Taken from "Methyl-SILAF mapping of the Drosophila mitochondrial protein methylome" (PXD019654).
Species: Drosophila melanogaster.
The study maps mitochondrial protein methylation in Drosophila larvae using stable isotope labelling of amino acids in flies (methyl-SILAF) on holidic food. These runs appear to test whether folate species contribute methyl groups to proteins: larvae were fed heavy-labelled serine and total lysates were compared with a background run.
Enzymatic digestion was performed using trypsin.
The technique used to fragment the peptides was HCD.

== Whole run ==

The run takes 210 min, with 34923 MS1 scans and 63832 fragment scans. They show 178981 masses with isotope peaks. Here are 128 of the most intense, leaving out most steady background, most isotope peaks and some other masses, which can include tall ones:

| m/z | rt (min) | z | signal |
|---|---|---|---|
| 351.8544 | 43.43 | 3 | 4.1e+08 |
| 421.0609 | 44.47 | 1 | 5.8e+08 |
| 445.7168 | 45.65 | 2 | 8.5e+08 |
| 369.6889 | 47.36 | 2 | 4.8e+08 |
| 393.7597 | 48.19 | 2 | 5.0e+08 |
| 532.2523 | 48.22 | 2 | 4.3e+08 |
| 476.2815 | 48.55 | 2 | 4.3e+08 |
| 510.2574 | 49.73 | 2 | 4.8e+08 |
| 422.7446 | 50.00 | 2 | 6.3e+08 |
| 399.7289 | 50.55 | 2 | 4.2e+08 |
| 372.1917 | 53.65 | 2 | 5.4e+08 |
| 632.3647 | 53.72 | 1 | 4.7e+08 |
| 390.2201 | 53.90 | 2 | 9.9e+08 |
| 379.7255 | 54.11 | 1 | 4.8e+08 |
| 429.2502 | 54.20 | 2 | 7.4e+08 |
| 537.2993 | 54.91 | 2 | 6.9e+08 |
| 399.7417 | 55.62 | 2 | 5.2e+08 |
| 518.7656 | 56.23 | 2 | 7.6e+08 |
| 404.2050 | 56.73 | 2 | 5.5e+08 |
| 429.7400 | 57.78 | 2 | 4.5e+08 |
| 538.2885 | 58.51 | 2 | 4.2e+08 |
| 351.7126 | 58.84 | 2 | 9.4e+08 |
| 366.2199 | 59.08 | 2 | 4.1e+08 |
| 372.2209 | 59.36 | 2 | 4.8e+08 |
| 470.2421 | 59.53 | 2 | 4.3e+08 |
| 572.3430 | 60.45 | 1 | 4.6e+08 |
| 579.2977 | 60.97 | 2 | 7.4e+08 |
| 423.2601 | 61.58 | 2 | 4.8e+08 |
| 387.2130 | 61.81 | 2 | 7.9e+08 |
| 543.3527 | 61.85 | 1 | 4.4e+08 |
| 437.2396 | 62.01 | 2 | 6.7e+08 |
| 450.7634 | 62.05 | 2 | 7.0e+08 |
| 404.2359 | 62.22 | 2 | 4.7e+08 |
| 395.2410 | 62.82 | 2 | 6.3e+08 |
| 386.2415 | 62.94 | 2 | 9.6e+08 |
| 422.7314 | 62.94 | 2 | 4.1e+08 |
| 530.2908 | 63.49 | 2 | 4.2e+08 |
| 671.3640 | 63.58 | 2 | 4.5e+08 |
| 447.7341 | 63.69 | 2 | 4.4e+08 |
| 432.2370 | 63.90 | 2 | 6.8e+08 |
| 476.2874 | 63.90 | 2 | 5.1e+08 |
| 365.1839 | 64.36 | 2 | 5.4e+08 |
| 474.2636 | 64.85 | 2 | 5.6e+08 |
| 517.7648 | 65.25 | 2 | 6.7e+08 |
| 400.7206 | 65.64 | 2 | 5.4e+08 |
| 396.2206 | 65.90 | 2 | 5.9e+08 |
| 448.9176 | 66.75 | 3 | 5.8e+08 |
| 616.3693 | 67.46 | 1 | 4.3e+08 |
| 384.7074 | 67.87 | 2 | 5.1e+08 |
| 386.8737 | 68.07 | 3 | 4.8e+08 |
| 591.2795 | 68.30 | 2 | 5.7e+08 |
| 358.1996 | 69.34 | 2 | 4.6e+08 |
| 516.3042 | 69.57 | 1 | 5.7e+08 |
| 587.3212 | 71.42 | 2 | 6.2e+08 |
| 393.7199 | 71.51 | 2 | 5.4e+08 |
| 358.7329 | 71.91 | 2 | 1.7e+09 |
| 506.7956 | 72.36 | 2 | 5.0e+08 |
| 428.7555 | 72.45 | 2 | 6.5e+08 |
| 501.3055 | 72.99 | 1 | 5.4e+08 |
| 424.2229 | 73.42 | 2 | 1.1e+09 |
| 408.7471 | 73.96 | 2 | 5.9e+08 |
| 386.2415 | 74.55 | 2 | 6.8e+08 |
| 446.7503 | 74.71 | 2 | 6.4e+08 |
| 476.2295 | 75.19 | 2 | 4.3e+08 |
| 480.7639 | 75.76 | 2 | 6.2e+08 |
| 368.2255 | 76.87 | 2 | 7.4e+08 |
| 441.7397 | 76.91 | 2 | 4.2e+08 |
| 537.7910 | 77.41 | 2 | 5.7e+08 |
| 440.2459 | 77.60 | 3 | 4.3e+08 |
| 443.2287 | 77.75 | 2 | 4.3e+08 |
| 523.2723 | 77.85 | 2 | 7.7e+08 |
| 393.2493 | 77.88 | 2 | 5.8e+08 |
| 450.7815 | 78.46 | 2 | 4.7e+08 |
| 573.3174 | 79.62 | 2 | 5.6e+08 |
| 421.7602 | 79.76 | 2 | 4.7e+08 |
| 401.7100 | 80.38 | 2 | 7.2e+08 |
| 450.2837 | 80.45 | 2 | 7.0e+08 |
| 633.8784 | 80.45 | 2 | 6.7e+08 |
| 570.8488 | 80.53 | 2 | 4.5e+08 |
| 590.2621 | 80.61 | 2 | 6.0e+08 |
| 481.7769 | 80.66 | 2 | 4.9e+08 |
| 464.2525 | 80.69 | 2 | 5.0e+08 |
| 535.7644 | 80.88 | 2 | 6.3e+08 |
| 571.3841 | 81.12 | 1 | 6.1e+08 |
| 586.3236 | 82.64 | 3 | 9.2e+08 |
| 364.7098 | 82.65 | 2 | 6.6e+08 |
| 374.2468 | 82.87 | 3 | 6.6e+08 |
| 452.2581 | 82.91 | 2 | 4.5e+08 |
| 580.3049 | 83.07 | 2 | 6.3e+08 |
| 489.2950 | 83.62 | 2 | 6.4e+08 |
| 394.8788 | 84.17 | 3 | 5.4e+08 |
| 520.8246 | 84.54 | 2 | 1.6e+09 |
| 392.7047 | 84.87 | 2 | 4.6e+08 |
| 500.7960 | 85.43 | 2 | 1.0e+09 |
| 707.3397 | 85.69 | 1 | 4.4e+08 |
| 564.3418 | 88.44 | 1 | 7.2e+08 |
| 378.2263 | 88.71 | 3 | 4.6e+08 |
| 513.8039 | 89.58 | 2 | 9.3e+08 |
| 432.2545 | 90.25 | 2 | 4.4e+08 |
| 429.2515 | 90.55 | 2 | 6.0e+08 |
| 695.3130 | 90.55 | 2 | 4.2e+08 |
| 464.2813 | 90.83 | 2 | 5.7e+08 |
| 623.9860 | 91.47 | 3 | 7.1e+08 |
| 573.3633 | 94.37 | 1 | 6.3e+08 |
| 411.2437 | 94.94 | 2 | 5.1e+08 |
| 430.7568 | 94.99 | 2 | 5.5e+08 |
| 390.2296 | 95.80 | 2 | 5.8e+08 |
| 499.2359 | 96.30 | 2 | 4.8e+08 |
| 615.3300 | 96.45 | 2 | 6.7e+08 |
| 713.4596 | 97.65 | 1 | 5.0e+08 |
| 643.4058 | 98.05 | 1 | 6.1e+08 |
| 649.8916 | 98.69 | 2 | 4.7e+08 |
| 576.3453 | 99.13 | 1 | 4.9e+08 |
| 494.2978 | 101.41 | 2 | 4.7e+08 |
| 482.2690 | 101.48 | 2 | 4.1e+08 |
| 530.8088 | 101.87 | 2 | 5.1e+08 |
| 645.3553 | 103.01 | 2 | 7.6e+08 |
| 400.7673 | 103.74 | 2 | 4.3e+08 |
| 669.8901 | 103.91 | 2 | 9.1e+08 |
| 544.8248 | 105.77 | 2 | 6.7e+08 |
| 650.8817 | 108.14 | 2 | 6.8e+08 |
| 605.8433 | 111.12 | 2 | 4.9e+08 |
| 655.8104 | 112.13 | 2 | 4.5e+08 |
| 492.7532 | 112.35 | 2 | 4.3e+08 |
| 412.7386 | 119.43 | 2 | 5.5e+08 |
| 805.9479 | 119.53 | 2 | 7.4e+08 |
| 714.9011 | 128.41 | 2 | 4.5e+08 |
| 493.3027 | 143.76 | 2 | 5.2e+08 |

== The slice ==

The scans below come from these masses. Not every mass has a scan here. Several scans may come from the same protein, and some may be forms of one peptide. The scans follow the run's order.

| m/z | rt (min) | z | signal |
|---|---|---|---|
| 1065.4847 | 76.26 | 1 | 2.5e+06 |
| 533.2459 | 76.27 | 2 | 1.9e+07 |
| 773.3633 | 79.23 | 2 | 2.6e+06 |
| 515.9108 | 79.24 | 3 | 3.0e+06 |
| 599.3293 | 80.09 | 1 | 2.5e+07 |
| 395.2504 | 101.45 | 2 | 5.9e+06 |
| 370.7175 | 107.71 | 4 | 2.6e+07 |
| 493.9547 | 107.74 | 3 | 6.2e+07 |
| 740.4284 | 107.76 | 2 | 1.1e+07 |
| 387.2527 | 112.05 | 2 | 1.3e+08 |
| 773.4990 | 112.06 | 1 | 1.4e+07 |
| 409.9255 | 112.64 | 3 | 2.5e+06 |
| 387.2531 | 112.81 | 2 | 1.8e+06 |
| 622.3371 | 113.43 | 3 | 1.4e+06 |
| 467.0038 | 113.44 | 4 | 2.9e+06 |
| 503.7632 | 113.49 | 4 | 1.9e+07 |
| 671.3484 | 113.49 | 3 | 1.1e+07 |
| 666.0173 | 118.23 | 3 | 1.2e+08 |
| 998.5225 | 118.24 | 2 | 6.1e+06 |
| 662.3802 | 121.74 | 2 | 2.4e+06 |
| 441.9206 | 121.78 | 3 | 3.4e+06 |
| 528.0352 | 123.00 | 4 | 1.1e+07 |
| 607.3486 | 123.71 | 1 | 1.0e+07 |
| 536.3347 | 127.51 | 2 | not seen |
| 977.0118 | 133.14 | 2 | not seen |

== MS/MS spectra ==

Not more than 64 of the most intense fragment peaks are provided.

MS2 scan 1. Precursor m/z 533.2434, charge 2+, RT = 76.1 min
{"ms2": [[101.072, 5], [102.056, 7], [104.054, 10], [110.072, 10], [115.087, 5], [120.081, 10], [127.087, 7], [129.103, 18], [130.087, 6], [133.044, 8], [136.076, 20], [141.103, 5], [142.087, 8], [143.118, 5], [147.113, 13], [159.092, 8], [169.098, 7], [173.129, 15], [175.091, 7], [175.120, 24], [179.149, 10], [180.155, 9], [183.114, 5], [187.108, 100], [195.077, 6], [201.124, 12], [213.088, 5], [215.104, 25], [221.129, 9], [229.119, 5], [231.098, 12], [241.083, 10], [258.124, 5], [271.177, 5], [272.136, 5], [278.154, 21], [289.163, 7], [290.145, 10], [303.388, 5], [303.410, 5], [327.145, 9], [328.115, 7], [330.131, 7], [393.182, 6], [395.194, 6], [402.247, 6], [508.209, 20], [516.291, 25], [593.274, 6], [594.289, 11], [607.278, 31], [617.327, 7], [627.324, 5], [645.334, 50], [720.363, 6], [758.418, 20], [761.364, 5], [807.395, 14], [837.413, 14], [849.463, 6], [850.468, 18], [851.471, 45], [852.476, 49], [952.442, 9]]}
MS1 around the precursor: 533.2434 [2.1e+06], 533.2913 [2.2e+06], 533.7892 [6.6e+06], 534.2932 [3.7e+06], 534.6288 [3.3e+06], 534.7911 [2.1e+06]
Candidate: EESLVDDMK
How sure: secure, 99%
From: Glutamate dehydrogenase, mitochondrial (Gdh, P54385)
Identified fragments: y5 at 607.278; y2 at 278.154; y4 at 508.209; y1-H2O at 129.103; y7 at 807.395; y1 at 147.113; a2 at 231.098; M immonium at 104.054; b2-H2O at 241.083; a1 at 102.056; b3-H2O at 328.115; y6 at 720.363; y1-NH3 at 130.087; y7-H2O++ at 395.194; y3 at 393.182

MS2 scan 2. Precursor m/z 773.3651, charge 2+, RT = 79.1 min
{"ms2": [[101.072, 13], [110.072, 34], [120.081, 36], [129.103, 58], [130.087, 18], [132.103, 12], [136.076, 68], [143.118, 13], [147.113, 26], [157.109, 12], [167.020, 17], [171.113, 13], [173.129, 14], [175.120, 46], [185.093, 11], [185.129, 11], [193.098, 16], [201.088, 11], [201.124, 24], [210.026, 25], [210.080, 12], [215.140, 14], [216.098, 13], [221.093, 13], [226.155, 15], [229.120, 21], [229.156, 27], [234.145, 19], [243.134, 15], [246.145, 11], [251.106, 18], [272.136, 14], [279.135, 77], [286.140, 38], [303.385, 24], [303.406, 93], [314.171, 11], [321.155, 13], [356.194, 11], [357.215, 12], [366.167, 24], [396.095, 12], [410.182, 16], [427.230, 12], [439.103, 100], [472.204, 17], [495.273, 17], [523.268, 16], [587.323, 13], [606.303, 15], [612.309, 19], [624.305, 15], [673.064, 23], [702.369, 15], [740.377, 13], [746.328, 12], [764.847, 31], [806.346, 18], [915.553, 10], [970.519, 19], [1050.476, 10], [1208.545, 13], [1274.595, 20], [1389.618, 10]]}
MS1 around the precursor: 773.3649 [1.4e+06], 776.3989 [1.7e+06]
Candidate: RDAGNYEMITGYR
How sure: secure, 99%
From: Glutamate dehydrogenase, mitochondrial (Gdh, P54385)
Identified fragments: Y immonium at 136.076; y1 at 175.120; precursor-NH3++ at 764.847; y11 at 1274.595; b7 at 806.346; b2 at 272.136; y2-NH3 at 321.155; b11 at 1208.545; y6 at 740.377; y1-H2O at 157.109; b9 at 1050.476; y12 at 1389.618

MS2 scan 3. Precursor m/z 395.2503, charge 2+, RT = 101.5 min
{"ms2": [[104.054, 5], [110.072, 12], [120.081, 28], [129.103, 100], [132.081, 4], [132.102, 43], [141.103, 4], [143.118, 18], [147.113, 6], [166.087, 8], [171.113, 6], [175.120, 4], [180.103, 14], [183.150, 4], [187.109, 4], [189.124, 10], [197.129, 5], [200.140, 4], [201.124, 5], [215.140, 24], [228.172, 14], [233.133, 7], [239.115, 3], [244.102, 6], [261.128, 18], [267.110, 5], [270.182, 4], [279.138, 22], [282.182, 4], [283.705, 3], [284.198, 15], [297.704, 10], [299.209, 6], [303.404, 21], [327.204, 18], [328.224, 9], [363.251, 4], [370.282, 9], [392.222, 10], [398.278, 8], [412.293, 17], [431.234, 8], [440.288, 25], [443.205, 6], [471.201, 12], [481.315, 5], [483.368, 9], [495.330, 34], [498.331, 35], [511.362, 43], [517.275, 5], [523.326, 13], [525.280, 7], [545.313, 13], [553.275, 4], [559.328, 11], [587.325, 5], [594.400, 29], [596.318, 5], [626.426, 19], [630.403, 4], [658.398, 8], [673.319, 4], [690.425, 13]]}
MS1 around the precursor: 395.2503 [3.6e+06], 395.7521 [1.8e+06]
Candidate: VKGILM(+15.99)L
How sure: secure, 98%
From: Glutamate dehydrogenase, mitochondrial (Gdh, P54385)
Identified fragments: b5 at 511.362; y1 at 132.102; y5-CH4SO at 498.331; b6-CH4SO at 594.400; y2-CH4SO at 215.140; y2 at 279.138; y6-CH4SO at 626.426; y2-H2O at 261.128; b2 at 228.172; y6 at 690.425; y3 at 392.222; a4 at 370.282; a5 at 483.368; y3-CH4SO at 328.224; b4 at 398.278; b6 at 658.398; M immonium at 104.054; precursor-CH4SO++ at 363.251; a6 at 630.403

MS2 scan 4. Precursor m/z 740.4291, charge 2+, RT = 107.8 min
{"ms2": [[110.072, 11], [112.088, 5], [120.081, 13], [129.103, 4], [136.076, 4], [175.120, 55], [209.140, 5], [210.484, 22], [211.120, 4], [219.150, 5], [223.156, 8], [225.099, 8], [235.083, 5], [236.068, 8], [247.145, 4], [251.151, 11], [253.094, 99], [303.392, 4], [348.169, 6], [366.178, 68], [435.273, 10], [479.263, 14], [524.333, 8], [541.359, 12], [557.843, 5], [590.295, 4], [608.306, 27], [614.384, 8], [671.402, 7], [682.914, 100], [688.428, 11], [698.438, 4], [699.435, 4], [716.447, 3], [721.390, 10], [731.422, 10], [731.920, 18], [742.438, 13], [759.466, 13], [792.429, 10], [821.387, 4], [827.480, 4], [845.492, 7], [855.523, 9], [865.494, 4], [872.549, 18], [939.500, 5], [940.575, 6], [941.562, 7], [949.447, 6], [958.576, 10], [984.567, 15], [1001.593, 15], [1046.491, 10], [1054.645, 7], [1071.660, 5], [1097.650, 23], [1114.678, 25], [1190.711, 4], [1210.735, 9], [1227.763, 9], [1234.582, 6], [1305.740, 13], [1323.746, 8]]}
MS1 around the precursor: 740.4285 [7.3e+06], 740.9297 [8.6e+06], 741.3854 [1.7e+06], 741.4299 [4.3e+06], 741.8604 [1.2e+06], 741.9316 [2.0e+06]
Candidate: DHIIEIAFPLRR
How sure: secure, 99%
From: Glutamate dehydrogenase, mitochondrial (Gdh, P54385)
Identified fragments: y11++ at 682.914; b2 at 253.094; b3 at 366.178; y1 at 175.120; b5 at 608.306; y9 at 1114.678; y9-NH3 at 1097.650; y7 at 872.549; precursor-NH3++ at 731.920; y8-NH3 at 984.567; y8 at 1001.593; b4 at 479.263; y6 at 759.466; F immonium at 120.081; y6-NH3 at 742.438; b11 at 1305.740; y4 at 541.359; y5 at 688.428; internal HI at 251.151; H immonium at 110.072; b6 at 721.390; b7 at 792.429; precursor-H2O++ at 731.422; y7-NH3 at 855.523; y10-NH3 at 1210.735; y10 at 1227.763; a2 at 225.099; internal HI-CO at 223.156; y10++ at 614.384; y4-NH3 at 524.333; y5-NH3 at 671.402; b3-H2O at 348.169; R-NH3 immonium at 112.088; b8 at 939.500; y9++ at 557.843; b2-H2O at 235.083; b5-H2O at 590.295

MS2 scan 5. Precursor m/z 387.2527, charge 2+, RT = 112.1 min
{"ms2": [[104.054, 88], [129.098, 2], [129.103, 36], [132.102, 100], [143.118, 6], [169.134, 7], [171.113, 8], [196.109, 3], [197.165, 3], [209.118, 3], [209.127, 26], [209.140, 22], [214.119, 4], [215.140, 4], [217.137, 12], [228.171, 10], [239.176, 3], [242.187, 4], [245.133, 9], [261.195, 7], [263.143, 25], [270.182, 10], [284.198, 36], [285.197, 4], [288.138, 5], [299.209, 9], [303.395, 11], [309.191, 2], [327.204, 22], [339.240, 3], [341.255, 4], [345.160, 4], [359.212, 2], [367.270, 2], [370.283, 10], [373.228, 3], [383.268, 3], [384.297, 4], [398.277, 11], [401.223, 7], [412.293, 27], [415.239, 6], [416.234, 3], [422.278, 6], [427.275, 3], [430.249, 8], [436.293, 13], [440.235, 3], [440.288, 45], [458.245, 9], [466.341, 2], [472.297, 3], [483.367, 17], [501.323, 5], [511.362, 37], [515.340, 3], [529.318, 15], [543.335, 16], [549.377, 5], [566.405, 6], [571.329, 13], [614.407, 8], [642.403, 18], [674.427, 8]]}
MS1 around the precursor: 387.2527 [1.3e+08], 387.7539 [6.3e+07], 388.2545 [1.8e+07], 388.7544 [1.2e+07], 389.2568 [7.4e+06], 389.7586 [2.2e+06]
Against scan 3, the neutral mass is about 16.00 Da lighter. Recurring here: scan 3's b2, b4, b5 and y1. Shifted by that mass: that scan's b6 to 642.403, y2 to 263.143, y6 to 674.427.
Candidate: VKGILML
How sure: secure, 98%
From: Glutamate dehydrogenase, mitochondrial (Gdh, P54385)
Identified fragments: y1 at 132.102; M immonium at 104.054; b5 at 511.362; internal GIL at 284.198; internal KGIL at 412.293; y2 at 263.143; b6 at 642.403; a5 at 483.367; b4 at 398.277; b2 at 228.171; a4 at 370.283; internal KGI at 299.209; y2-H2O at 245.133; y6 at 674.427; a6 at 614.407; internal GILM at 415.239; b3 at 285.197

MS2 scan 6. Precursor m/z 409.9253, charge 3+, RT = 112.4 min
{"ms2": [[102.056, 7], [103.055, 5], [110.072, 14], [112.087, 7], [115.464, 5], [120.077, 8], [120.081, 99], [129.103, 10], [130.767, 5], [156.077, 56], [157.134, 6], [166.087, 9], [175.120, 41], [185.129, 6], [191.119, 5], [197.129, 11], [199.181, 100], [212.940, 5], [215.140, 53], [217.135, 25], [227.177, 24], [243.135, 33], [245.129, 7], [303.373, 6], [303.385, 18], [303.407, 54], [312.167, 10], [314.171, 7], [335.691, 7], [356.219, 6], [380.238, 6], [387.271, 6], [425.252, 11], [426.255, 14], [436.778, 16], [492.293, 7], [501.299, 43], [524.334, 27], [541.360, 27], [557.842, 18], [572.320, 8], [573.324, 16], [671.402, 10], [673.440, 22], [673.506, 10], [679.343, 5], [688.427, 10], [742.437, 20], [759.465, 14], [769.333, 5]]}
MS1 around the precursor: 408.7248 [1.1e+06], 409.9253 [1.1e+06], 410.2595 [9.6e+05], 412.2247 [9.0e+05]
Compared with scan 4, this peptide measures about 252.09 Da lighter. Shared peaks include scan 4's y1, y4, y5, y6 and y9++. Shifted by that mass: scan 4's b4 to 227.177 (b2 here), b5 to 356.219 (b3 here).
Candidate: IIEIAFPLRR
How sure: secure, 99%
From: Glutamate dehydrogenase, mitochondrial (Gdh, P54385)
Identified fragments: a2 at 199.181; F immonium at 120.081; internal IE-CO at 215.140; y8++ at 501.299; y1 at 175.120; internal IE at 243.135; y4 at 541.360; y4-NH3 at 524.334; internal FP-CO at 217.135; b2 at 227.177; y6-NH3 at 742.437; y9++ at 557.842; y7++ at 436.778; y6 at 759.465; y5-NH3 at 671.402; y5 at 688.427; internal FP at 245.129; internal EIA at 314.171; R-NH3 immonium at 112.087; y8-H2O++ at 492.293; E immonium at 102.056; internal IA at 185.129; y6++ at 380.238; b3 at 356.219; internal IA-CO at 157.134

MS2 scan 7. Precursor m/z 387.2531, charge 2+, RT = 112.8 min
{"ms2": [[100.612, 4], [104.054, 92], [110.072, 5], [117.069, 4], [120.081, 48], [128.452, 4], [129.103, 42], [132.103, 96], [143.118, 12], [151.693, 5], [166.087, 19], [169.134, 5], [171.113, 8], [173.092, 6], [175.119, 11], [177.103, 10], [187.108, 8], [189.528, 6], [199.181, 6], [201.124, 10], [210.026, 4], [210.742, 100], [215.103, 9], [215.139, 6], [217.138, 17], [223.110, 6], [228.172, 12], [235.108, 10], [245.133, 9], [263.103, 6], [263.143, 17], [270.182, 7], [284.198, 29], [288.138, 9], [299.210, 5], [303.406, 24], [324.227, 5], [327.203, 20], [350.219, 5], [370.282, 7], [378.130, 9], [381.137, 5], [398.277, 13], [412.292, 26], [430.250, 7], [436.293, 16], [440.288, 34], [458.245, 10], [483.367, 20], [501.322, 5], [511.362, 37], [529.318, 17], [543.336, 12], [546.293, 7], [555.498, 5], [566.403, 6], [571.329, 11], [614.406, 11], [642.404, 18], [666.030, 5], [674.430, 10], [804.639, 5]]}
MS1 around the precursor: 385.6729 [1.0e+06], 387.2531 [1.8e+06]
The same precursor as scan 5. Recurring here: that scan's b2, b4, b5, b6, y1, y2 and y6.
Candidate: VKGILML
How sure: probable, 95%
From: Glutamate dehydrogenase, mitochondrial (Gdh, P54385)
Identified fragments: y1 at 132.103; M immonium at 104.054; b5 at 511.362; internal GIL at 284.198; internal KGIL at 412.292; a5 at 483.367; b6 at 642.404; y2 at 263.143; b4 at 398.277; b2 at 228.172; a6 at 614.406; y6 at 674.430; y2-H2O at 245.133; a4 at 370.282; internal KGI at 299.210

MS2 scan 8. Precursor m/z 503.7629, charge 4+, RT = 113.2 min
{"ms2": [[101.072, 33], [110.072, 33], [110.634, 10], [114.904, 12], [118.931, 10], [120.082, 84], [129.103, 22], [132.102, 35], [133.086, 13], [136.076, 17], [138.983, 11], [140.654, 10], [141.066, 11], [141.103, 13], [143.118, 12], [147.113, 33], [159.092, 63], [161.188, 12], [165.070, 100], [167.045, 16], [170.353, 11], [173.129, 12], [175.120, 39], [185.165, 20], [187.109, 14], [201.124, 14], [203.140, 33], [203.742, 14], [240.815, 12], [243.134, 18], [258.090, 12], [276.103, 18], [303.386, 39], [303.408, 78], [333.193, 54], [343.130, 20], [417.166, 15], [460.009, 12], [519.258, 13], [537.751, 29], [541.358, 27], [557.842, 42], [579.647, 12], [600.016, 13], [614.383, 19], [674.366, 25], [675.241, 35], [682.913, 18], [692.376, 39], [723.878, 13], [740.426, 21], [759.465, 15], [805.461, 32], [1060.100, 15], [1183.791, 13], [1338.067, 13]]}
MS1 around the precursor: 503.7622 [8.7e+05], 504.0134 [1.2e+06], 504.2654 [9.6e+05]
Relative to scan 4, the neutral mass is about 532.18 Da heavier. Shared peaks include scan 4's y1, y4, y6, y9++, y10++ and y11++.
Candidate: M(+15.99)QPC(+57.02)DHIIEIAFPLRR
How sure: secure, 99%
From: Glutamate dehydrogenase, mitochondrial (Gdh, P54385)
Identified fragments: F immonium at 120.082; y9++ at 557.842; y1 at 175.120; Q immonium at 101.072; H immonium at 110.072; y4 at 541.358; y12++ at 740.426; y10++ at 614.383; y11++ at 682.913; b2 at 276.103; y6 at 759.465; y14+++ at 579.647; b2-H2O at 258.090

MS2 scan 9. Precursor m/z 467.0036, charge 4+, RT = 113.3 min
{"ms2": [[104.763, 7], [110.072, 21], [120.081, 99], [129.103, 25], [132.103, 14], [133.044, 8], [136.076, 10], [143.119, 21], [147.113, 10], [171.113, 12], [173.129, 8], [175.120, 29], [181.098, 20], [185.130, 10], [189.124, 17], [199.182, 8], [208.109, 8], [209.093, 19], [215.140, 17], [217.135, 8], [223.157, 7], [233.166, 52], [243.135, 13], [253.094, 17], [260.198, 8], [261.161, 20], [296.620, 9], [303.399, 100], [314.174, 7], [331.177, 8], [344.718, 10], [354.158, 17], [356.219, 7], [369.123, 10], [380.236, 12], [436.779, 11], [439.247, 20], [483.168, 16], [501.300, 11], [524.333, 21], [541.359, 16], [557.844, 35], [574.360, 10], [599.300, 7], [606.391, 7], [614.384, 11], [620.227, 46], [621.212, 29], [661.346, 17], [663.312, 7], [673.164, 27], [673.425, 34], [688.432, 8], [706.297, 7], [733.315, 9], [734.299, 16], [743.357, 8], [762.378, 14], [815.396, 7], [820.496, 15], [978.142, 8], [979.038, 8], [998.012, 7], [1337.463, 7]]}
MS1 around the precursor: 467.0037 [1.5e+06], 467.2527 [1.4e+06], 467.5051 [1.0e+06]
Against scan 4, this peptide measures about 385.14 Da heavier. The peaks in common include scan 4's y1, y4, y5, y9++ and y10++.
Candidate: QPC(+57.02)DHIIEIAFPLRR
How sure: secure, 99%
From: Glutamate dehydrogenase, mitochondrial (Gdh, P54385)
Identified fragments: F immonium at 120.081; b5-H2O at 620.227; y9++ at 557.844; b5-NH3 at 621.212; y1 at 175.120; H immonium at 110.072; y4-NH3 at 524.333; b2-NH3 at 209.093; b6-NH3 at 734.299; y4 at 541.359; b4-H2O at 483.168; y6++ at 380.236; y8++ at 501.300; y10++ at 614.384; y7++ at 436.779; y5++ at 344.718; b3-NH3 at 369.123; b6-H2O at 733.315; y5 at 688.432; b2-H2O at 208.109; C(cam) immonium at 133.044; internal IIE at 356.219; internal EIA at 314.174

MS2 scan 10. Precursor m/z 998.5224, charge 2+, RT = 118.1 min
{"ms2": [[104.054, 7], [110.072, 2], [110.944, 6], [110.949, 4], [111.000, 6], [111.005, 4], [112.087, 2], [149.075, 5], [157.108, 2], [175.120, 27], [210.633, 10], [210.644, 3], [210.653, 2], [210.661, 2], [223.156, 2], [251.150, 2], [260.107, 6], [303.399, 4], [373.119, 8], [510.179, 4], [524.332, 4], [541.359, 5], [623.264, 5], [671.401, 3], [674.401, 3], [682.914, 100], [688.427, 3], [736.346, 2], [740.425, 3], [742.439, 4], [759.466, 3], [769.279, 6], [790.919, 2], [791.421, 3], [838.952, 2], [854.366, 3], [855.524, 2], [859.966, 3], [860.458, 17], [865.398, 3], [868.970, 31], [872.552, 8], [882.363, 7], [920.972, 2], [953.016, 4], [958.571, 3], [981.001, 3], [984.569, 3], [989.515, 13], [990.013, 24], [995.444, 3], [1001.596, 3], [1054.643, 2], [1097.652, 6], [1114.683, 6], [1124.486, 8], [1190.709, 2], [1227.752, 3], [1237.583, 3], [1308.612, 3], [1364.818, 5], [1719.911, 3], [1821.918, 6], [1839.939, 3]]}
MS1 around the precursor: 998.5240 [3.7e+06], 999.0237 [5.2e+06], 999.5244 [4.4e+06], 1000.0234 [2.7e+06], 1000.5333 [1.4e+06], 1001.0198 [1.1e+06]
Compared with scan 8, this peptide measures about 15.99 Da lighter. Recurring here: scan 8's y1, y4, y6, y11++ and y12++. Moved by the same mass: scan 8's b2 to 260.107.
Candidate: MQPC(+57.02)DHIIEIAFPLRR
How sure: secure, 99%
From: Glutamate dehydrogenase, mitochondrial (Gdh, P54385)
Identified fragments: y11++ at 682.914; y14++ at 868.970; y1 at 175.120; precursor-NH3++ at 990.013; y14-NH3++ at 860.458; precursor-H2O++ at 989.515; y7 at 872.552; internal PC(+57.02)D at 373.119; b9 at 1124.486; b7 at 882.363; M immonium at 104.054; y9 at 1114.683; b2 at 260.107; b15 at 1821.918; y9-NH3 at 1097.652; b6 at 769.279; y4 at 541.359; internal PC(+57.02)DHI at 623.264; y11 at 1364.818; y4-NH3 at 524.332; y6-NH3 at 742.439; internal PC(+57.02)DH at 510.179; y12++ at 740.425; y8-NH3 at 984.569; y5 at 688.427; b8 at 995.444; y10 at 1227.752; y6 at 759.466; b11 at 1308.612; y8 at 1001.596; a7 at 854.366; b10 at 1237.583; y14-H2O++ at 859.966; y14-NH3 at 1719.911; y11-NH3++ at 674.401; y5-NH3 at 671.401; R-NH3 immonium at 112.087; y7-NH3 at 855.524; internal PC(+57.02)DHII at 736.346; internal HI-CO at 223.156; H immonium at 110.072; y1-H2O at 157.108; internal HI at 251.150

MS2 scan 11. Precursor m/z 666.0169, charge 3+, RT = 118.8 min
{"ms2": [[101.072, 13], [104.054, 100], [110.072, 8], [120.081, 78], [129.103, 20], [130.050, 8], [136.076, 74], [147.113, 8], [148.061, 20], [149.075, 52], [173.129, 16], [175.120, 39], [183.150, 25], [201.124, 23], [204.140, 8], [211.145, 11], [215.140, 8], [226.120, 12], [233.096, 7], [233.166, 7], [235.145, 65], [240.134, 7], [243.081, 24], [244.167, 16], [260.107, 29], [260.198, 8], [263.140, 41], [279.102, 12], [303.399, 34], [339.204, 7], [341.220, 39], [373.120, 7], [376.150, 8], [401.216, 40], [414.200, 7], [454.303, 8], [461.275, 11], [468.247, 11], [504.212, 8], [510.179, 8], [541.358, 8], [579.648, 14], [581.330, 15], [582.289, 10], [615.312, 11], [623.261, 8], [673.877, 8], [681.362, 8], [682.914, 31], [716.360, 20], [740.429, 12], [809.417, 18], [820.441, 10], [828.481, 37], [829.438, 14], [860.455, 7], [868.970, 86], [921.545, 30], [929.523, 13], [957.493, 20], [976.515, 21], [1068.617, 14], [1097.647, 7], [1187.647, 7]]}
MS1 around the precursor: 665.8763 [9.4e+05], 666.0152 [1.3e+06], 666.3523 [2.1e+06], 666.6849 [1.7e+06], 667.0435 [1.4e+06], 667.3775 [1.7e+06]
Same neutral mass as scan 10, in a different charge state. Recurring here: scan 10's b2, y1, y4, y11++, y12++ and y14++.
Candidate: MQPC(+57.02)DHIIEIAFPLRR
How sure: probable, 90%
From: Glutamate dehydrogenase, mitochondrial (Gdh, P54385)
Identified fragments: M immonium at 104.054; y14++ at 868.970; F immonium at 120.081; y1 at 175.120; y11++ at 682.914; b2 at 260.107; b2-NH3 at 243.081; y14+++ at 579.648; Q immonium at 101.072; y12++ at 740.429; y13++ at 820.441; H immonium at 110.072; internal PC(+57.02)DH at 510.179; internal PC(+57.02)DHI at 623.261; y4 at 541.358; internal PC(+57.02)D at 373.120; y14-NH3++ at 860.455; y9-NH3 at 1097.647

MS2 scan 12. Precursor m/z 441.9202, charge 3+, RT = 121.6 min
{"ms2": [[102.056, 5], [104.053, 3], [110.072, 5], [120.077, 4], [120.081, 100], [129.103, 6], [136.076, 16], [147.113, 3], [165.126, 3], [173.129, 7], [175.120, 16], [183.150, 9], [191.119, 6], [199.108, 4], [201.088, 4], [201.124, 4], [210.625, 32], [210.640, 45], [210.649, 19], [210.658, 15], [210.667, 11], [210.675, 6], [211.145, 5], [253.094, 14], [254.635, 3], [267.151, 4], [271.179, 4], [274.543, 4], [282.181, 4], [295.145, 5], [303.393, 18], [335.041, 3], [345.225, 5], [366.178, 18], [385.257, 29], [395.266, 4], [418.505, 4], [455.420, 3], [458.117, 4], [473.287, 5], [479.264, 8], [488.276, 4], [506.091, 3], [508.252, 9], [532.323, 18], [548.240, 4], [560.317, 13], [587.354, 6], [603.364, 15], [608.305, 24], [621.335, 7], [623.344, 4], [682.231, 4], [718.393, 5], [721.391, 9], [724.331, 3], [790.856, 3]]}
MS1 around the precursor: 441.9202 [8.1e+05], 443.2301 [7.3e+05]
Against scan 4, the neutral mass is about 156.10 Da lighter. Shared peaks include scan 4's b2, b3, b4, b5, b6 and y1. Shifted by that mass: scan 4's y4 to 385.257 (y3 here), y5 to 532.323 (y4 here), y6 to 603.364 (y5 here).
Candidate: DHIIEIAFPLR
How sure: secure, 99%
From: Glutamate dehydrogenase, mitochondrial (Gdh, P54385)
Identified fragments: F immonium at 120.081; y3 at 385.257; b5 at 608.305; y4 at 532.323; b3 at 366.178; y1 at 175.120; y5 at 603.364; b2 at 253.094; internal PL-CO at 183.150; b6 at 721.391; b4 at 479.264; internal PL at 211.145; E immonium at 102.056; H immonium at 110.072; y2-NH3 at 271.179

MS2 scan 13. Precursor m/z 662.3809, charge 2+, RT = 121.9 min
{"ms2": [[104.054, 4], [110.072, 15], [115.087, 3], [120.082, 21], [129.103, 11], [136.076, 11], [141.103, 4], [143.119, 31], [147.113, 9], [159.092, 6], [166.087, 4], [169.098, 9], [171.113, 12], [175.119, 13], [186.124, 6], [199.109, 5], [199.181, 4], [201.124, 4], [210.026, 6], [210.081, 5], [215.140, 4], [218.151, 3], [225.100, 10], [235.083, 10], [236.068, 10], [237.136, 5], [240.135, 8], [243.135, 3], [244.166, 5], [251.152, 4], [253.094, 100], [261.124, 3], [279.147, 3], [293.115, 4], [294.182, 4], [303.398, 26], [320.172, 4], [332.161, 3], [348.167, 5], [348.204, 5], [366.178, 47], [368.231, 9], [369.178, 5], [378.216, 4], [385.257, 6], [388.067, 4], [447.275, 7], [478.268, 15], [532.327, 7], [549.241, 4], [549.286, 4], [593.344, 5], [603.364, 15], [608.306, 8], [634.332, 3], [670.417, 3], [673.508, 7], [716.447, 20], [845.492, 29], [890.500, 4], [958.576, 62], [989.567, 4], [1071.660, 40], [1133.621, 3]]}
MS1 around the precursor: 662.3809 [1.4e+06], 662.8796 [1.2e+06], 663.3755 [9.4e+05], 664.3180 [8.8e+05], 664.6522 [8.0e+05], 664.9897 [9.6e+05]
The same neutral mass as scan 12, in a different charge state and at about the same time. Recurring here: that scan's b2, b3, b5, y1, y3, y4 and y5.
Candidate: DHIIEIAFPLR
How sure: secure, 99%
From: Glutamate dehydrogenase, mitochondrial (Gdh, P54385)
Identified fragments: b2 at 253.094; y8 at 958.576; b3 at 366.178; y9 at 1071.660; y7 at 845.492; F immonium at 120.082; y6 at 716.447; y5 at 603.364; H immonium at 110.072; y1 at 175.119; a2 at 225.100; b2-H2O at 235.083; y3-NH3 at 368.231; b5 at 608.306; y4 at 532.327; y3 at 385.257; b3-H2O at 348.167; internal HI at 251.152; internal IE-CO at 215.140; internal IE at 243.135

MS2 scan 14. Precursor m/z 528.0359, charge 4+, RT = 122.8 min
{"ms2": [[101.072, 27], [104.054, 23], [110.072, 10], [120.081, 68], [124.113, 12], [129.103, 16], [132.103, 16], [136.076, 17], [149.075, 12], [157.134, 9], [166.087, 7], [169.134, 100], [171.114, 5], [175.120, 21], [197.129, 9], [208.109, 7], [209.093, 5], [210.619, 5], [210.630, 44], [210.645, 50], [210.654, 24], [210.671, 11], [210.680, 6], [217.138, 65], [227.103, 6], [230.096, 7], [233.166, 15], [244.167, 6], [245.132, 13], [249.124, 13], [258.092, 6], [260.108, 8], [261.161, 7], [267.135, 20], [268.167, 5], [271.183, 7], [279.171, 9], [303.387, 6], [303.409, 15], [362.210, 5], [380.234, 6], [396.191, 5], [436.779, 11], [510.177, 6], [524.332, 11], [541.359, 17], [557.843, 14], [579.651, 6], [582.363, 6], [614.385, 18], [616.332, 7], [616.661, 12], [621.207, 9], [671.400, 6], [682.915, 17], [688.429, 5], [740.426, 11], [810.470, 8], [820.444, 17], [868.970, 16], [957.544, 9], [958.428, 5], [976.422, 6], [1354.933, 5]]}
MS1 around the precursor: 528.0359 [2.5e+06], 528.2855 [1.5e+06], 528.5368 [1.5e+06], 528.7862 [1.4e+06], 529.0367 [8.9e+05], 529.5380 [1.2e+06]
Relative to scan 10, this peptide measures about 113.08 Da heavier. The peaks in common include scan 10's y1, y4, y5, y11++, y12++ and y14++.
Candidate: LMQPC(+57.02)DHIIEIAFPLRR
How sure: secure, 99%
From: Glutamate dehydrogenase, mitochondrial (Gdh, P54385)
Identified fragments: F immonium at 120.081; a2 at 217.138; Q immonium at 101.072; M immonium at 104.054; y1 at 175.120; y10++ at 614.385; y4 at 541.359; y13++ at 820.444; y11++ at 682.915; y14++ at 868.970; y9++ at 557.843; b2 at 245.132; y4-NH3 at 524.332; y12++ at 740.426; y7++ at 436.779; H immonium at 110.072; y4++ at 271.183; y6++ at 380.234; y5-NH3 at 671.400; internal PC(+57.02)DH at 510.177; y14+++ at 579.651; y5 at 688.429

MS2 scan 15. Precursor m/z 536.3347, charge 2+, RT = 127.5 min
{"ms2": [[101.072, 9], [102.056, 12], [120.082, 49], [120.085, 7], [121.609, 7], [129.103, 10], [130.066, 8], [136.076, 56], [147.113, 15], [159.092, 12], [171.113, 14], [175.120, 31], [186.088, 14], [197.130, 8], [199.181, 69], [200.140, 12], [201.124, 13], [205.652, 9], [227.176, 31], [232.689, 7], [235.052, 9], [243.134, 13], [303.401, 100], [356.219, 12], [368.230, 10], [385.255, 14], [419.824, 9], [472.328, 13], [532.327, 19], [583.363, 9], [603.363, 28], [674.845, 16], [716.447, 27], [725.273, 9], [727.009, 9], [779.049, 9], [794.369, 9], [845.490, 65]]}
Against scan 6, this peptide measures about 156.10 Da lighter. Recurring here: scan 6's b2, b3 and y1. Shifted by that mass: that scan's y4 to 385.255 (y3 here), y5 to 532.327 (y4 here), y6 to 603.363 (y5 here).
Candidate: IIEIAFPLR
How sure: secure, 99%
From: Glutamate dehydrogenase, mitochondrial (Gdh, P54385)
Identified fragments: a2 at 199.181; y7 at 845.490; F immonium at 120.082; b2 at 227.176; y1 at 175.120; y5 at 603.363; y6 at 716.447; y4 at 532.327; y3 at 385.255; internal IE at 243.134; E immonium at 102.056; b3 at 356.219; y3-NH3 at 368.230

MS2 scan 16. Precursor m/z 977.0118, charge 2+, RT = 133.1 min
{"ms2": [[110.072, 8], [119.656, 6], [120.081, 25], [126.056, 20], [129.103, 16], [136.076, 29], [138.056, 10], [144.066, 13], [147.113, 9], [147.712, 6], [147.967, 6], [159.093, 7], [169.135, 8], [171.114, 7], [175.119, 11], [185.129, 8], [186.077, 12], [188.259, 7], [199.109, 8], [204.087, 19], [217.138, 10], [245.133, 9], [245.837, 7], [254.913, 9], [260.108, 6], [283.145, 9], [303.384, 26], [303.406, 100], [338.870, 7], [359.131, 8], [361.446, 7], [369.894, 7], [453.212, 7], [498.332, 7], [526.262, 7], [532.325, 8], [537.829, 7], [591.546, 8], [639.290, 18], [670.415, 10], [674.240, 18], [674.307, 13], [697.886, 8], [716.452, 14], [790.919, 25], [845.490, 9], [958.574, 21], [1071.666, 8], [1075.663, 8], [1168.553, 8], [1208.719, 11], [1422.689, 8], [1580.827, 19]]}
Relative to scan 14, the neutral mass is about 156.11 Da lighter. Recurring here: that scan's b2 and y1. Moved by the same mass, divided by the ion's charge: that scan's y5 to 532.325 (y4 here), y14++ to 790.919 (y13++ here).
Candidate: LMQPC(+57.02)DHIIEIAFPLR
How sure: secure, 99%
From: Glutamate dehydrogenase, mitochondrial (Gdh, P54385)
Identified fragments: F immonium at 120.081; y13++ at 790.919; y8 at 958.574; y13 at 1580.827; y6 at 716.452; y1 at 175.119; y10 at 1208.719; a2 at 217.138; y7 at 845.490; b2 at 245.133; y9 at 1071.666; H immonium at 110.072; y4 at 532.325

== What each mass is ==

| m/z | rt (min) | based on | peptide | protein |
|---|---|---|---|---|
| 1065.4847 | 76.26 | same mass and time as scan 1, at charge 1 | EESLVDDMK | Gdh |
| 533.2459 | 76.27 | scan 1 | EESLVDDMK | Gdh |
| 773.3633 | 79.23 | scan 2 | RDAGNYEMITGYR | Gdh |
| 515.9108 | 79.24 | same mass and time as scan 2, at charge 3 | RDAGNYEMITGYR | Gdh |
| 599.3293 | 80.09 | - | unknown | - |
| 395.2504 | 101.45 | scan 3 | VKGILM(+15.99)L | Gdh |
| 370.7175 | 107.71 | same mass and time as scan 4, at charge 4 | DHIIEIAFPLRR | Gdh |
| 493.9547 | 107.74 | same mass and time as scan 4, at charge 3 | DHIIEIAFPLRR | Gdh |
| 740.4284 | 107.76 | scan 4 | DHIIEIAFPLRR | Gdh |
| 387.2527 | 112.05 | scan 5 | VKGILML | Gdh |
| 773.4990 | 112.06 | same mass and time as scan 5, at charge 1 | VKGILML | Gdh |
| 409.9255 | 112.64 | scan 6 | IIEIAFPLRR | Gdh |
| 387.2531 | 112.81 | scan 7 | VKGILML | Gdh |
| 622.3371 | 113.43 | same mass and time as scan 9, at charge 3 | QPC(+57.02)DHIIEIAFPLRR | Gdh |
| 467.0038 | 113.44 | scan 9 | QPC(+57.02)DHIIEIAFPLRR | Gdh |
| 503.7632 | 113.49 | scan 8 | M(+15.99)QPC(+57.02)DHIIEIAFPLRR | Gdh |
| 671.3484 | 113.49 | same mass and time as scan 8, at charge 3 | M(+15.99)QPC(+57.02)DHIIEIAFPLRR | Gdh |
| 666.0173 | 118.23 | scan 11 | MQPC(+57.02)DHIIEIAFPLRR | Gdh |
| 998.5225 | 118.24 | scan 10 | MQPC(+57.02)DHIIEIAFPLRR | Gdh |
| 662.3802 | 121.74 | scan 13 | DHIIEIAFPLR | Gdh |
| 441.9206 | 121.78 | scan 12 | DHIIEIAFPLR | Gdh |
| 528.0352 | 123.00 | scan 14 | LMQPC(+57.02)DHIIEIAFPLRR | Gdh |
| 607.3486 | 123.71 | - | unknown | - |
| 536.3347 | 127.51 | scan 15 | IIEIAFPLR | Gdh |
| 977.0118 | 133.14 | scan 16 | LMQPC(+57.02)DHIIEIAFPLR | Gdh |

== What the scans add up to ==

- Scans 1, 2, 3, 4, 5, 6, 7, 8, 9, 10, 11, 12, 13, 14, 15 and 16: 11 peptides of Glutamate dehydrogenase, mitochondrial (Gdh, P54385). These scans cover residues 73-81 and 93-127 of its 562 residues.